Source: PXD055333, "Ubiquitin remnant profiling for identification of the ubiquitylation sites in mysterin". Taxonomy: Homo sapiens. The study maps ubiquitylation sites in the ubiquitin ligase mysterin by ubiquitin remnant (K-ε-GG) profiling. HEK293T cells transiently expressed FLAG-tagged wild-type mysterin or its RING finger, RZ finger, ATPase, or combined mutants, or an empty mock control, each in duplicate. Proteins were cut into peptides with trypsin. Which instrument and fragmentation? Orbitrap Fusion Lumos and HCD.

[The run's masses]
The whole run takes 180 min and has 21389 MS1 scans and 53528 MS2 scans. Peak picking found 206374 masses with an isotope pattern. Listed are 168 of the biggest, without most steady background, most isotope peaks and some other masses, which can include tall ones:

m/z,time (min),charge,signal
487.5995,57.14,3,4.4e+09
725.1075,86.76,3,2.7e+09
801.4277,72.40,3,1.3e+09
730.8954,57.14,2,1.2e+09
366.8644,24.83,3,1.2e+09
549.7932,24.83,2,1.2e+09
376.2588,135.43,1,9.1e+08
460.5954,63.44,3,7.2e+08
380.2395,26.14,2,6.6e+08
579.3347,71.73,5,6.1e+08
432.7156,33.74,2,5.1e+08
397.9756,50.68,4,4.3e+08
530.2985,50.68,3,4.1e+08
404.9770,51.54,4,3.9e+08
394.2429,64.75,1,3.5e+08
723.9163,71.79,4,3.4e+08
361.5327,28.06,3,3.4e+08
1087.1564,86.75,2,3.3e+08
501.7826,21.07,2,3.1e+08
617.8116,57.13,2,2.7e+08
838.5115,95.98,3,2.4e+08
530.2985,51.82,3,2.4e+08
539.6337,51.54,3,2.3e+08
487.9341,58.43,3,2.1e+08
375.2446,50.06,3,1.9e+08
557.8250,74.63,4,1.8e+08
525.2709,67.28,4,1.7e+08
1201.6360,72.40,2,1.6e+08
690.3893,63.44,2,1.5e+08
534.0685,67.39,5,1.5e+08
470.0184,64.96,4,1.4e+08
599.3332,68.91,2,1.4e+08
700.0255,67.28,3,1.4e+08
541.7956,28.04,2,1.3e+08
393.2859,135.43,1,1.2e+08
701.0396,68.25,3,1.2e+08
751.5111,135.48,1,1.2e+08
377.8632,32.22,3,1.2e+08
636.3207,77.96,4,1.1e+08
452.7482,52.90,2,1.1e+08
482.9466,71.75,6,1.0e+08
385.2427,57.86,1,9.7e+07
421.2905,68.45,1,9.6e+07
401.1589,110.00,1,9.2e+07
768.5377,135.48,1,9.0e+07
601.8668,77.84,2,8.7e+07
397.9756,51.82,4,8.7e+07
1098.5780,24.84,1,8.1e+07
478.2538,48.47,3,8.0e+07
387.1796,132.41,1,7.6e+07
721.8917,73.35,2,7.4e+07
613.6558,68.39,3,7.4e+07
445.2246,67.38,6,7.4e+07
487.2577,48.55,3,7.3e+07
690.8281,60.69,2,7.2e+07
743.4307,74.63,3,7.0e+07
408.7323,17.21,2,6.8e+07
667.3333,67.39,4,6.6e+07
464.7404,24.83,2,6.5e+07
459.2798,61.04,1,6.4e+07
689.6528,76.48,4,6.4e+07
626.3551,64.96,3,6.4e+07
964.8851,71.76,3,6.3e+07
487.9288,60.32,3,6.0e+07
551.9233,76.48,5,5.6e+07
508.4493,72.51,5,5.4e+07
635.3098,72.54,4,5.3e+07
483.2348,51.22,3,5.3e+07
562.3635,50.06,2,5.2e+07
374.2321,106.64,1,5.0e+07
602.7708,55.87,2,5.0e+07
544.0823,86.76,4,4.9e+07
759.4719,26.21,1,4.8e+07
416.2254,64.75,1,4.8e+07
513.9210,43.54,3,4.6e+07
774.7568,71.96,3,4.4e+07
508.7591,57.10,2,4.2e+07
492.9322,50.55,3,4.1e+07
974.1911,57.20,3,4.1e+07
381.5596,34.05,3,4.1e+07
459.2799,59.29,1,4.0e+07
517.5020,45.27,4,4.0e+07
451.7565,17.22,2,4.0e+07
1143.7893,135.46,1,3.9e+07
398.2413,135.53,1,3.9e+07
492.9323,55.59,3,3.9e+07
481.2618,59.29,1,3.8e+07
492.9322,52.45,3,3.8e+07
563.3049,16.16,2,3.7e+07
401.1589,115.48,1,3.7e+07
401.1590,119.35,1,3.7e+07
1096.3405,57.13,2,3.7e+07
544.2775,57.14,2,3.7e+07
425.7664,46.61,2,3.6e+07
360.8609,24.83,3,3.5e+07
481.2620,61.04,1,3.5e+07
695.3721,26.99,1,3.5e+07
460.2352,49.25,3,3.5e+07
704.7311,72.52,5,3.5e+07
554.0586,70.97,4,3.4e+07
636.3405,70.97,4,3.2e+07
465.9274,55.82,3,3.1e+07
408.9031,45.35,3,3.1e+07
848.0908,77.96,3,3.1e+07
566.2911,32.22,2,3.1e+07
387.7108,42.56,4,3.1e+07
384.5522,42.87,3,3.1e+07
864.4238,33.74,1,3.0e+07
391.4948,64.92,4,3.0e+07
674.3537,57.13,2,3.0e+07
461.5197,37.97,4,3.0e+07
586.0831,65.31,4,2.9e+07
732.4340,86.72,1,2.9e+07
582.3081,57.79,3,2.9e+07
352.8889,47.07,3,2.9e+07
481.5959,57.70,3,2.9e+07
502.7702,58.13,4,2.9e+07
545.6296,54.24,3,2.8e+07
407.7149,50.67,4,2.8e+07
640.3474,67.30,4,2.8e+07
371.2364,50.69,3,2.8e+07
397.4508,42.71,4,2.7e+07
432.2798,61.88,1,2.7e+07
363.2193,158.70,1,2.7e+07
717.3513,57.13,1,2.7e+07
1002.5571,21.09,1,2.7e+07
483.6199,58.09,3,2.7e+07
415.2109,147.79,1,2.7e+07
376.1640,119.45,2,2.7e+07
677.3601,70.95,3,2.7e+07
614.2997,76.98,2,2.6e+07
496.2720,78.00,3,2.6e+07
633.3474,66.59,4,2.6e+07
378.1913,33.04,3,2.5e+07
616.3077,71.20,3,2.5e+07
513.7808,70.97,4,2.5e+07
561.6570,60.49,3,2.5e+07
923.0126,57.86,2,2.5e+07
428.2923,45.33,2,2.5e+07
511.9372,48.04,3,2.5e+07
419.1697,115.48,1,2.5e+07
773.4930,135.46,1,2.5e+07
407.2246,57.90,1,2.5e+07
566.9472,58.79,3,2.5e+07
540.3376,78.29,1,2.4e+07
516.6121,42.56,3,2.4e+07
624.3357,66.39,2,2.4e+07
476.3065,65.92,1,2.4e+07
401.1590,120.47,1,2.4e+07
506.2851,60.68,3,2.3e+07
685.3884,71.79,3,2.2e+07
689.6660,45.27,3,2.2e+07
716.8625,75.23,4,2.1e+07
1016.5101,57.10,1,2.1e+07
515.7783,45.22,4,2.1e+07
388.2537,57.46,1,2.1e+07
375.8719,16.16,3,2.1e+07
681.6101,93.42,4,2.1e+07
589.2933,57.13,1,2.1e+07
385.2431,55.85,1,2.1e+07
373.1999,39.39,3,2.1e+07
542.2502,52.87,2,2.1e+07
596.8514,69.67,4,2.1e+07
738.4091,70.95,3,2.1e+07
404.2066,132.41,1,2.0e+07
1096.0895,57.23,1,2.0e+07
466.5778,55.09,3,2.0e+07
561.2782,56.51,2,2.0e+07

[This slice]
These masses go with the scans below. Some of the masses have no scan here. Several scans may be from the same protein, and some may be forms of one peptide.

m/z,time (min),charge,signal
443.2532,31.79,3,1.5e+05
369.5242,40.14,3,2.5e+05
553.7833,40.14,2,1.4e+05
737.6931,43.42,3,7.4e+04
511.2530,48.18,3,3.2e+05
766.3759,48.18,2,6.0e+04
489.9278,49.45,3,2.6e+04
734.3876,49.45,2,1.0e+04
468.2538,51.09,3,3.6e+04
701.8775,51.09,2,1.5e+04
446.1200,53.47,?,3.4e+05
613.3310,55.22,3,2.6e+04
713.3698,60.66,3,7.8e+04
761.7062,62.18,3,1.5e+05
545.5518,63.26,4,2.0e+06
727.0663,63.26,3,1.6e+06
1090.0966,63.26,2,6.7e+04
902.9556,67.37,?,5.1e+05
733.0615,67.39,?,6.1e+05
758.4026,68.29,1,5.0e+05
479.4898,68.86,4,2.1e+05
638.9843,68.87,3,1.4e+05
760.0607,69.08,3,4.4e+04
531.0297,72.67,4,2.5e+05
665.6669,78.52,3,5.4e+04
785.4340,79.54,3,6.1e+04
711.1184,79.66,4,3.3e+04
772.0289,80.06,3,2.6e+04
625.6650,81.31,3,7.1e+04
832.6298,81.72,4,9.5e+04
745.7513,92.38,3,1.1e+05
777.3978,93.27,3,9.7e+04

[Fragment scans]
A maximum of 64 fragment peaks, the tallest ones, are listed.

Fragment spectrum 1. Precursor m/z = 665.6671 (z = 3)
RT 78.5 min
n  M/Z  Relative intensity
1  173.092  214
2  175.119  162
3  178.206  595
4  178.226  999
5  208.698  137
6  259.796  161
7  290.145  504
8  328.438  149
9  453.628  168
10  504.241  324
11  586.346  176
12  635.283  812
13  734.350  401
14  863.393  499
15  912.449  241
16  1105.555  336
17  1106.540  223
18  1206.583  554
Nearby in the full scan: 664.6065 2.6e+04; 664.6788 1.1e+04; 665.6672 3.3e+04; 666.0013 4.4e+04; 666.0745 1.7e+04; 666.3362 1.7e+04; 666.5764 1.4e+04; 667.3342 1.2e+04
Suggested sequence: ATIGADFLTK(gg)EVMVDDR
Certainty: high, 99%
Close rivals: none
Peaks accounted for:
635.283  y5
1206.583  y9
290.145  y2
863.393  y7
734.350  y6
504.241  y4
173.092  b2
175.119  y1

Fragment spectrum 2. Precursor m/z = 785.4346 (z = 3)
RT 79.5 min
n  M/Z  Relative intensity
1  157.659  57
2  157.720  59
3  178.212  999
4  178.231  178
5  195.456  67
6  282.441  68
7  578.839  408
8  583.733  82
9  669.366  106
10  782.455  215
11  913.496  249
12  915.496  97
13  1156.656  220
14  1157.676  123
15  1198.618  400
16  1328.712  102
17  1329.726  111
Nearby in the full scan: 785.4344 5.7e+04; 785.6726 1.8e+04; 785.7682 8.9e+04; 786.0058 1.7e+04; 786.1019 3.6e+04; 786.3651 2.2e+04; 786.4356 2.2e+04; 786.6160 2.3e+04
Suggested sequence: RGDINLLMLGDPGTAK(gg)SQLLK
Certainty: medium, 80%
Close rivals: RGDINLLMLGDPGTAKSQLLK(gg) [very low, 10%]
Fragments explained for the first candidate:
578.839  y10 2+
1198.618  b11
913.496  b8
1156.656  y10
782.455  b7
1329.726  y12 iso1
669.366  b6
1328.712  y12

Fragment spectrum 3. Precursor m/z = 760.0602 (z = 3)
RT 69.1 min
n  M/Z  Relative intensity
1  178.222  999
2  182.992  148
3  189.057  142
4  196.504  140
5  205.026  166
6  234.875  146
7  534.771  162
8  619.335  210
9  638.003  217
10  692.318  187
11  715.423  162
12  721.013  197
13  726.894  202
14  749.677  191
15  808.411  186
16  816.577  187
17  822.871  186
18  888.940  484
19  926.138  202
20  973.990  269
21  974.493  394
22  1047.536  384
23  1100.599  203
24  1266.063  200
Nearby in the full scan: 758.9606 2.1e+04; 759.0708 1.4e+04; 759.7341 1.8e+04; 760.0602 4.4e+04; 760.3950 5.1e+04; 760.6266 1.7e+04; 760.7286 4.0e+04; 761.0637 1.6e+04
Suggested sequence: ALFGLYMSASHIASNPKASAK(gg)
Certainty: low, 45%
Close rivals: ALFGLYMSASHIASNPK(gg)ASAK [low, 45%]
Fragments explained for the first candidate:
888.940  y16 2+
974.493  b19 2+ iso1
1047.536  y19 2+
973.990  b19 2+
619.335  y11 2+
1100.599  y10
715.423  y6

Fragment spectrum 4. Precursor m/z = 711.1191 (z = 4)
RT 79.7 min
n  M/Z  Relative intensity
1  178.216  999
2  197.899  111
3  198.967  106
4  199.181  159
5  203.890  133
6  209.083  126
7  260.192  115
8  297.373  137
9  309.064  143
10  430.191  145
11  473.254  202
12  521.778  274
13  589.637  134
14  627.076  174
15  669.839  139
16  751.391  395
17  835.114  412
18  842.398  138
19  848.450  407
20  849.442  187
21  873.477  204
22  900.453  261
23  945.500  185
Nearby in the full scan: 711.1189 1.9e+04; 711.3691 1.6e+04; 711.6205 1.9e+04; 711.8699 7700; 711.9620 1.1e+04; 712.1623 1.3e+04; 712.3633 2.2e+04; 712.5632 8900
Suggested sequence: SDNIK(gg)PKSAPWNSFLPPPPPMPGPR
Certainty: low, 50%
Close rivals: SDNIKPK(gg)SAPWNSFLPPPPPMPGPR [very low, 35%]
Fragments explained for the first candidate:
848.450  y8
751.391  y7
521.778  y10 2+
900.453  b15 2+
473.254  y9 2+
945.500  y9
430.191  b4
669.839  b11 2+

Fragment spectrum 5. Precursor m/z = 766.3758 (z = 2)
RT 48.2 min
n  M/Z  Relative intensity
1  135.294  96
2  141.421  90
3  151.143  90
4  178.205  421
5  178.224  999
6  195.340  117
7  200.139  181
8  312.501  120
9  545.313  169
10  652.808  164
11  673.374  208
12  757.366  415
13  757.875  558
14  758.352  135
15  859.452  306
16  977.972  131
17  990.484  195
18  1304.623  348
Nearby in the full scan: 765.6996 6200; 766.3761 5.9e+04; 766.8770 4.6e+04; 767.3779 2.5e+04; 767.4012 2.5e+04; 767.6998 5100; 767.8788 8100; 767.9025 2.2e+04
Suggested sequence: QVADQMWQAGK(gg)R
Certainty: fairly high, 90%
Close rivals: none
Peaks accounted for:
757.366  prec-H2O 2+
1304.623  y10
859.452  y6
673.374  y5
990.484  y7
200.139  a2
545.313  y4
652.808  y10 2+

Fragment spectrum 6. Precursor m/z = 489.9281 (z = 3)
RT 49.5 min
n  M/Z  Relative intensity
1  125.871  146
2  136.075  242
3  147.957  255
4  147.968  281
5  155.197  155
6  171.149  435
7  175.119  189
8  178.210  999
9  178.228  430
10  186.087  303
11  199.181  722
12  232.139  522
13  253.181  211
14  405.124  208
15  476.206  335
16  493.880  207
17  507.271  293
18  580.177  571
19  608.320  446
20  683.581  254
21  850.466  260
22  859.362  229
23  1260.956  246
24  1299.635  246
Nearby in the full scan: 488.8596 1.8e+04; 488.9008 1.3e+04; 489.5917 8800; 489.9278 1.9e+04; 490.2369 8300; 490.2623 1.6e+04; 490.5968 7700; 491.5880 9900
Suggested sequence: VVANAYK(gg)TFANR
Certainty: fairly high, 90%
Close rivals: none
Peaks accounted for:
608.320  y5
171.149  a2
507.271  y4
850.466  y6
136.075  Y immonium
175.119  y1

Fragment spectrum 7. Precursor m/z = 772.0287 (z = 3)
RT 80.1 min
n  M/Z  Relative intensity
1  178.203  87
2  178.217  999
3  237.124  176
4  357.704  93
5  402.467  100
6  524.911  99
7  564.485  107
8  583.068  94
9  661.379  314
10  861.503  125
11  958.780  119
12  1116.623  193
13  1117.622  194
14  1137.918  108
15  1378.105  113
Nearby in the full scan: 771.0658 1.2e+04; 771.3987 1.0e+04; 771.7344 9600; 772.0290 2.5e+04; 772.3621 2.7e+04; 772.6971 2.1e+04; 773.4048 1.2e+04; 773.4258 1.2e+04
Suggested sequence: TYGTWWDQC(cam)PSASLPFK(gg)R
Certainty: low, 60%
Close rivals: other [low, 40%]
Peaks accounted for:
661.379  y4
1117.622  y9 iso1
1116.623  y9
237.124  a2
861.503  y6

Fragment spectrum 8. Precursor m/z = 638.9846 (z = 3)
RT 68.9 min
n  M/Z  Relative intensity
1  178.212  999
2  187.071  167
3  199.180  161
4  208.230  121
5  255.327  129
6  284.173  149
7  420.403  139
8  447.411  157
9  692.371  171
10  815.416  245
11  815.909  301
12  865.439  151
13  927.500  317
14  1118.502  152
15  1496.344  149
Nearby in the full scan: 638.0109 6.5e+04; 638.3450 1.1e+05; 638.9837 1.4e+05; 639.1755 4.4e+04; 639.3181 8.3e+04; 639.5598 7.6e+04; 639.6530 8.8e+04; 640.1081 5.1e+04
Suggested sequence: ADVDMVDK(gg)SGWSLLHK
Certainty: fairly high, 90%
Close rivals: none
Peaks accounted for:
927.500  y8
815.416  y13 2+
692.371  y11 2+
187.071  b2
284.173  y2

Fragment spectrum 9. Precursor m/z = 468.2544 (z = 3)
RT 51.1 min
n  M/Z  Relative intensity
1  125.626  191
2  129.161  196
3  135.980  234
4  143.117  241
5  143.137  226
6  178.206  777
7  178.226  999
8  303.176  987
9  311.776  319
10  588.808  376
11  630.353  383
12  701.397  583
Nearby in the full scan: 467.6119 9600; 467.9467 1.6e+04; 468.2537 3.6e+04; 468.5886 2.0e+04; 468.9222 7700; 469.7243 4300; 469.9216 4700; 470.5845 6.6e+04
Suggested sequence: ISAMGK(gg)ALVDQR
Certainty: fairly high, 90%
Close rivals: none
Peaks accounted for:
303.176  y2
701.397  y6
630.353  y5

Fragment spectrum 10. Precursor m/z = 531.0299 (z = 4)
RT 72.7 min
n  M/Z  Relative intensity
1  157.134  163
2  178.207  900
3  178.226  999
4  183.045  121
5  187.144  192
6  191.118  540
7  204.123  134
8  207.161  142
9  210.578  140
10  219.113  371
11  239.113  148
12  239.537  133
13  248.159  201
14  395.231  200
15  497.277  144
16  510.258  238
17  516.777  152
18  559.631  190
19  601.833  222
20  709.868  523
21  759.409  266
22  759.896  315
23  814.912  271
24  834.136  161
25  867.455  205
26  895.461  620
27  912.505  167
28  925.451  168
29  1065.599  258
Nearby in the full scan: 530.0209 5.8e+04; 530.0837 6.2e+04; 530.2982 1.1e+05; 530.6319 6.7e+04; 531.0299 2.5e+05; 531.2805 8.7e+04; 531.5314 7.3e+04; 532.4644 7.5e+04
Suggested sequence: FAIGSQVSEHSIIK(gg)DFTK
Certainty: high, 99%
Close rivals: none
Peaks accounted for:
895.461  y15 2+
191.118  a2
709.868  y11 2+
219.113  b2
814.912  y13-NH3 2+
759.409  y12 2+
1065.599  y8
510.258  y4
601.833  y9 2+
248.159  y2
395.231  y3

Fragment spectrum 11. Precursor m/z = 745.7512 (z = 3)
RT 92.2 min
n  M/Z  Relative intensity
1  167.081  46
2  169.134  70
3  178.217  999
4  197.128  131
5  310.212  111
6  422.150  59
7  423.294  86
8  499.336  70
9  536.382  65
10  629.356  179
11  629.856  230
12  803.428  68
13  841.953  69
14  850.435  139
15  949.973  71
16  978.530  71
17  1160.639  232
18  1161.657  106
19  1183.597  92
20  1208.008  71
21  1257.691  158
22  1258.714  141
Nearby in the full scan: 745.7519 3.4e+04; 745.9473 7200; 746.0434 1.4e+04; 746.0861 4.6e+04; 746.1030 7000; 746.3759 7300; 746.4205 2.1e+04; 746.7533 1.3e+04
Suggested sequence: not identified

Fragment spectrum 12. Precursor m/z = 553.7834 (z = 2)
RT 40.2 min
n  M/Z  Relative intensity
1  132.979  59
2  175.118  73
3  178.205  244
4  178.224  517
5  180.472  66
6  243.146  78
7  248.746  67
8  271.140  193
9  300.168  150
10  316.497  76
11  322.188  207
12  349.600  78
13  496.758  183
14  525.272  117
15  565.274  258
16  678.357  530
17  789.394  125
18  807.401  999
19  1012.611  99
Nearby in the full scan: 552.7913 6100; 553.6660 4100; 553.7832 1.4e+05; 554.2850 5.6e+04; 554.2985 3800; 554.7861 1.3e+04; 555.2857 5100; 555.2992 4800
Suggested sequence: GK(gg)ELNEFR
Certainty: high, 99%
Close rivals: none
Peaks accounted for:
807.401  y6
678.357  y5
565.274  y4
322.188  y2
300.168  b2
789.394  y6-H2O
525.272  y7 2+
175.118  y1

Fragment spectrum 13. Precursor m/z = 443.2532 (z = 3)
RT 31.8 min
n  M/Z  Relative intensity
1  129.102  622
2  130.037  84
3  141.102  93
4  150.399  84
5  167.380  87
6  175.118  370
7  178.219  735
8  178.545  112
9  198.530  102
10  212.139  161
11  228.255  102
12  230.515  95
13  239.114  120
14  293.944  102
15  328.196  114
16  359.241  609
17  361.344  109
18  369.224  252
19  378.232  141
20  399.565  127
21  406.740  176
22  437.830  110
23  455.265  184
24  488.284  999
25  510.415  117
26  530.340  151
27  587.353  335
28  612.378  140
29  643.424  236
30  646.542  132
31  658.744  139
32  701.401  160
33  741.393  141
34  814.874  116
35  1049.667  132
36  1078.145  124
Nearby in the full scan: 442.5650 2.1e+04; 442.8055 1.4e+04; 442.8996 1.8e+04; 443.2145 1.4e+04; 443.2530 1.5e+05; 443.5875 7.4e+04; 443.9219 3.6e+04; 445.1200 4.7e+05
Suggested sequence: KAQGK(gg)NVEAIR
Certainty: high, 98%
Close rivals: none
Peaks accounted for:
488.284  y4
359.241  y3
175.118  y1
587.353  y5
701.401  y6
741.393  b6
328.196  b3

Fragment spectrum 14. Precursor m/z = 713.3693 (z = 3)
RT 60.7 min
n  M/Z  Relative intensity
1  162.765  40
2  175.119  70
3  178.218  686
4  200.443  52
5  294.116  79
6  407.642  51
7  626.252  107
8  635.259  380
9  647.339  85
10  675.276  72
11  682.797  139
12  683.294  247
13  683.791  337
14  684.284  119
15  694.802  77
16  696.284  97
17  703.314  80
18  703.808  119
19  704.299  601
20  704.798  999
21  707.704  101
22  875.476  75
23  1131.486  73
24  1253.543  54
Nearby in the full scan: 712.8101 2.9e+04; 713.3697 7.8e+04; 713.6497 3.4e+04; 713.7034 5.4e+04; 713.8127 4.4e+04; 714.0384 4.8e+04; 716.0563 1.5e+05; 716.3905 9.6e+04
Suggested sequence: no reliable match

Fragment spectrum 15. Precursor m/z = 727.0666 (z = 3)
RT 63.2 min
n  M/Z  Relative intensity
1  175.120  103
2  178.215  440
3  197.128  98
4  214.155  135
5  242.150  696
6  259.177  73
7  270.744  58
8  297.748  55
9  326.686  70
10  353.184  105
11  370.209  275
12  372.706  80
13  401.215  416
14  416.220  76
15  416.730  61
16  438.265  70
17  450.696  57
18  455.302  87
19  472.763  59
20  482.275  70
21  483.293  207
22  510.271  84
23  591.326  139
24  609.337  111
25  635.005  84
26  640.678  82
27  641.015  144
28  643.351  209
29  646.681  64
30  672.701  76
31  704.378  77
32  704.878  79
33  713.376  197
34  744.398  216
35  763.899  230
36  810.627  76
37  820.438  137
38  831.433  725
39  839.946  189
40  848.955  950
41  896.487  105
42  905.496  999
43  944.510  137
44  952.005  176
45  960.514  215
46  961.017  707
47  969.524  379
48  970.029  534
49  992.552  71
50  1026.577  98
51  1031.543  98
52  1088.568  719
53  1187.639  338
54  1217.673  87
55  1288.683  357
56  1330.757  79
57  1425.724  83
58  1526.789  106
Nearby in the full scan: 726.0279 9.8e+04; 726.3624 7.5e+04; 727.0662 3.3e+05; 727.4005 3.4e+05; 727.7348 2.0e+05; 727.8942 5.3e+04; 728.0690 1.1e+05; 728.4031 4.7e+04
Suggested sequence: GAIQLGITHTVGSLSTK(gg)PER
Certainty: high, 99%
Close rivals: none
Peaks accounted for:
905.496  y16 2+
848.955  y15 2+
831.433  y6
1088.568  y9
961.017  y17-NH3 2+
242.150  b3
970.029  y17 2+ iso1
401.215  y3
969.524  y17 2+
1288.683  y11
1187.639  y10
370.209  b4
763.899  y13 2+
744.398  y5
960.514  y17-H2O 2+
643.351  y4
483.293  b5
713.376  y12 2+
839.946  y15-H2O 2+
944.510  y7
820.438  y14 2+
214.155  a3
609.337  b13-H2O 2+
1526.789  y13
353.184  b4-NH3
896.487  y16-H2O 2+
175.120  y1
1031.543  y8
1217.673  b13-H2O
372.706  y5 2+
1330.757  b14-H2O
704.878  y12-H2O 2+ iso1
704.378  y12-H2O 2+
416.220  y6 2+
992.552  b10
646.681  y17 3+
472.763  y7 2+

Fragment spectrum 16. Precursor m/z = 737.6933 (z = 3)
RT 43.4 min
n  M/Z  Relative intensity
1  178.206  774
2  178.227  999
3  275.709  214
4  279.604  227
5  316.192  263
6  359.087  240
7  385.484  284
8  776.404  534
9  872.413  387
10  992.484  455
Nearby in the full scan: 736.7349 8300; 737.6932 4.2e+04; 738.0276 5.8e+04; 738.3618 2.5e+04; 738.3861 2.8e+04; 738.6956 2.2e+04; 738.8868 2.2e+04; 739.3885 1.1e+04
Suggested sequence: VAPAEPQEAPDSTAAGGSASK(gg)R
Certainty: low, 60%
Close rivals: other [low, 40%]
Peaks accounted for:
776.404  y7
872.413  y17 2+

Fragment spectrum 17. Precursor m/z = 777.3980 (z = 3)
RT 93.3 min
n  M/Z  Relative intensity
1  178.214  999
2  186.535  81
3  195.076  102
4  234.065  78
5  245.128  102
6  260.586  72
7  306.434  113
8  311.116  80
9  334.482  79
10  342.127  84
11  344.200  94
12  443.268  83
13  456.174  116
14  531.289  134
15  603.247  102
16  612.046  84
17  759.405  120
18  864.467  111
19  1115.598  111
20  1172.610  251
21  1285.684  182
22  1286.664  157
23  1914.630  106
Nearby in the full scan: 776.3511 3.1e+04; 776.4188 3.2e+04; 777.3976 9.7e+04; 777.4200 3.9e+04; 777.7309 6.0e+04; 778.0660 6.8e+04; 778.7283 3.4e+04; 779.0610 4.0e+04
Suggested sequence: DPENFPFVVLGNK(gg)IDLENR
Certainty: fairly high, 90%
Close rivals: none
Peaks accounted for:
1172.610  y9
1285.684  y10
531.289  y4
759.405  y6
456.174  b4
864.467  y14 2+
1115.598  y8
195.076  b2-H2O
603.247  b5
344.200  int PFV
342.127  b3
443.268  int PFVV

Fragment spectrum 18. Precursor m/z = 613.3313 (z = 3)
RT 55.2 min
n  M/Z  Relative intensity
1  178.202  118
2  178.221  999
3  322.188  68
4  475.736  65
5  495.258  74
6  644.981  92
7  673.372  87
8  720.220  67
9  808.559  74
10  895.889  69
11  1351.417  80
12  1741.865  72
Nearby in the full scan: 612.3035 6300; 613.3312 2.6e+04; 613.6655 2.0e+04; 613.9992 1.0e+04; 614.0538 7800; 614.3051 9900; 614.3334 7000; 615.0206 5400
Suggested sequence: ALHLLK(gg)AGC(cam)SPAVQMK
Certainty: low, 60%
Close rivals: other [low, 40%]
Peaks accounted for:
673.372  y6
322.188  b3

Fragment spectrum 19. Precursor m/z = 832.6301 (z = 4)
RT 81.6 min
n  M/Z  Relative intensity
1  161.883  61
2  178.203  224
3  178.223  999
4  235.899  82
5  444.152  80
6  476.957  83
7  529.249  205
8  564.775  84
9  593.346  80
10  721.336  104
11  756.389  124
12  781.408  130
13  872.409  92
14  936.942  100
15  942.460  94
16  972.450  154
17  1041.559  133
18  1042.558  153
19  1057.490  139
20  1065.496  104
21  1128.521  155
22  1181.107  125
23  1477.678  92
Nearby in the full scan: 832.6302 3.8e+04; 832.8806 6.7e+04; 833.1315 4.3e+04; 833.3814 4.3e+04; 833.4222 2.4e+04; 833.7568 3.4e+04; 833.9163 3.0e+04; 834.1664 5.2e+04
Suggested sequence: LREEEVDADAADAAAAEEEDGEFLGMK(gg)GFK
Certainty: low, 60%
Close rivals: other [low, 40%]
Peaks accounted for:
529.249  b9 2+
1128.521  b10
1042.558  y8 iso1
1057.490  b9
1041.559  y8
781.408  y6
756.389  b6
942.460  b8
564.775  b10 2+
593.346  y4

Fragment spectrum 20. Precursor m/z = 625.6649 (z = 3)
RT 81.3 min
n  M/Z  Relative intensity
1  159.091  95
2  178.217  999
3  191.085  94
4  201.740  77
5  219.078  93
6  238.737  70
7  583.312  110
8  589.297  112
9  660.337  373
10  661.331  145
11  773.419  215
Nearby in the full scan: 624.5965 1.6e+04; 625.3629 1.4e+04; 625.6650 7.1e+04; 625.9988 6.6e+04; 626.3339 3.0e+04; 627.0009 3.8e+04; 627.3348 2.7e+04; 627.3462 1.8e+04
Suggested sequence: SMLQK(gg)TWLLADEGLR
Certainty: fairly high, 90%
Close rivals: none
Peaks accounted for:
660.337  y6
773.419  y7
589.297  y5
159.091  W immonium
191.085  a2
219.078  b2

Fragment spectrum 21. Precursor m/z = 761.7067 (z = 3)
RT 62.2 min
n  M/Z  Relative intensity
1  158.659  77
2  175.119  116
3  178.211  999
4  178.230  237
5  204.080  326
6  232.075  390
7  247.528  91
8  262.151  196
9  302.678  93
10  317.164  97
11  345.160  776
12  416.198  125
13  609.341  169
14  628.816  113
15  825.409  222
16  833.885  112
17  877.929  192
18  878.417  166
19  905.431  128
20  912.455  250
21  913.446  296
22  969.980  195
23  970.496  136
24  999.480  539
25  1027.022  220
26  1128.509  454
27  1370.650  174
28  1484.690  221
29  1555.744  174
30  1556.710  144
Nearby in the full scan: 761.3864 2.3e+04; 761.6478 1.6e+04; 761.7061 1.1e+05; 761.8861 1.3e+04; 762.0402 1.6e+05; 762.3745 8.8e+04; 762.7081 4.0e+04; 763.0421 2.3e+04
Suggested sequence: C(cam)ALLAAQANK(gg)ESSSESFISR
Certainty: high, 99%
Close rivals: none
Peaks accounted for:
345.160  b3
999.480  y9
1128.509  y10
232.075  b2
204.080  a2
913.446  b9
912.455  y8
825.409  y7
1484.690  y12
262.151  y2
969.980  y17 2+
877.929  y15 2+
1370.650  y11
1555.744  y13
609.341  y5
175.119  y1
833.885  y14-NH3 2+
317.164  a3

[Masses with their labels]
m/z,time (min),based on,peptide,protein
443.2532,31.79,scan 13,KAQGK(gg)NVEAIR,EMC2
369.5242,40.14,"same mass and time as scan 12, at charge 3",GK(gg)ELNEFR,PFDN2
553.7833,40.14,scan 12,GK(gg)ELNEFR,PFDN2
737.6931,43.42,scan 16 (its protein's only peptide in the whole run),VAPAEPQEAPDSTAAGGSASK(gg)R (uncertain),"TKFC, if the peptide is right (rests on one peptide)"
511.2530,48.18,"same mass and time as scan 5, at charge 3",QVADQMWQAGK(gg)R,YIPF3
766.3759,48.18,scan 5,QVADQMWQAGK(gg)R,YIPF3
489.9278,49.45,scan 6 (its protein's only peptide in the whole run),VVANAYK(gg)TFANR,RPRD2 (rests on one peptide)
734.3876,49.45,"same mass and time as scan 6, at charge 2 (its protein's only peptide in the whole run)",VVANAYK(gg)TFANR,RPRD2 (rests on one peptide)
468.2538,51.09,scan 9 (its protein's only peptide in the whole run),ISAMGK(gg)ALVDQR,TRAPPC2L (rests on one peptide)
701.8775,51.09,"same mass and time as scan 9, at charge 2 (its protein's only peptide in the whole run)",ISAMGK(gg)ALVDQR,TRAPPC2L (rests on one peptide)
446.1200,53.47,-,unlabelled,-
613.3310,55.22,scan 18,ALHLLK(gg)AGC(cam)SPAVQMK (uncertain),"PIAS1, if the peptide is right"
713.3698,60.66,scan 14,unlabelled,-
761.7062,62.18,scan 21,C(cam)ALLAAQANK(gg)ESSSESFISR,ANKFY1
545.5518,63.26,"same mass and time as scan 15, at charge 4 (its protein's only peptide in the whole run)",GAIQLGITHTVGSLSTK(gg)PER,PIP5K1A (rests on one peptide)
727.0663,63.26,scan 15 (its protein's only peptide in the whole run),GAIQLGITHTVGSLSTK(gg)PER,PIP5K1A (rests on one peptide)
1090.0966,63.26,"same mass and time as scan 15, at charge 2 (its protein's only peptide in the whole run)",GAIQLGITHTVGSLSTK(gg)PER,PIP5K1A (rests on one peptide)
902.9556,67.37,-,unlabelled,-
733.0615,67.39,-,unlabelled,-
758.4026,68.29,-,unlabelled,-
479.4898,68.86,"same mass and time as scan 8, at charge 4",ADVDMVDK(gg)SGWSLLHK,ANKFY1
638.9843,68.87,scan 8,ADVDMVDK(gg)SGWSLLHK,ANKFY1
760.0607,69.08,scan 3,ALFGLYMSASHIASNPKASAK(gg) (site uncertain),EMC2
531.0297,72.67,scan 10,FAIGSQVSEHSIIK(gg)DFTK,MCM5
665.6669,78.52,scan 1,ATIGADFLTK(gg)EVMVDDR,RAB7A
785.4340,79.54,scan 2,RGDINLLMLGDPGTAK(gg)SQLLK (site uncertain),MCM5
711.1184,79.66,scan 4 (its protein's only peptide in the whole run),SDNIK(gg)PKSAPWNSFLPPPPPMPGPR (site uncertain),SMN1 (rests on one peptide)
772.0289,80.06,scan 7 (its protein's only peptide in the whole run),TYGTWWDQC(cam)PSASLPFK(gg)R (uncertain),"FBXL4, if the peptide is right (rests on one peptide)"
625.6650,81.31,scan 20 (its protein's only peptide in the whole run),SMLQK(gg)TWLLADEGLR,RPAP1 (rests on one peptide)
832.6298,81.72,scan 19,LREEEVDADAADAAAAEEEDGEFLGMK(gg)GFK (uncertain),"YIPF3, if the peptide is right"
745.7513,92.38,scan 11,unlabelled,-
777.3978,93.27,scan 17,DPENFPFVVLGNK(gg)IDLENR,RAB7A

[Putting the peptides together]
- Scans 1 and 17: 2 peptides of Ras-related protein Rab-7a (RAB7A, P51149). These scans cover residues 39-55 and 114-132 of its 207 residues.
- Scans 2 and 10: 2 peptides of DNA replication licensing factor MCM5 (MCM5, P33992). These scans cover residues 372-392 and 683-700 of its 734 residues.
- Scans 3 and 13: 2 peptides of ER membrane protein complex subunit 2 (EMC2, Q15006). These scans cover residues 132-142 and 228-248 of its 297 residues.
- Scans 8 and 21: 2 peptides of Rabankyrin-5 (ANKFY1, Q9P2R3). These scans cover residues 34-53 and 280-295 of its 1169 residues.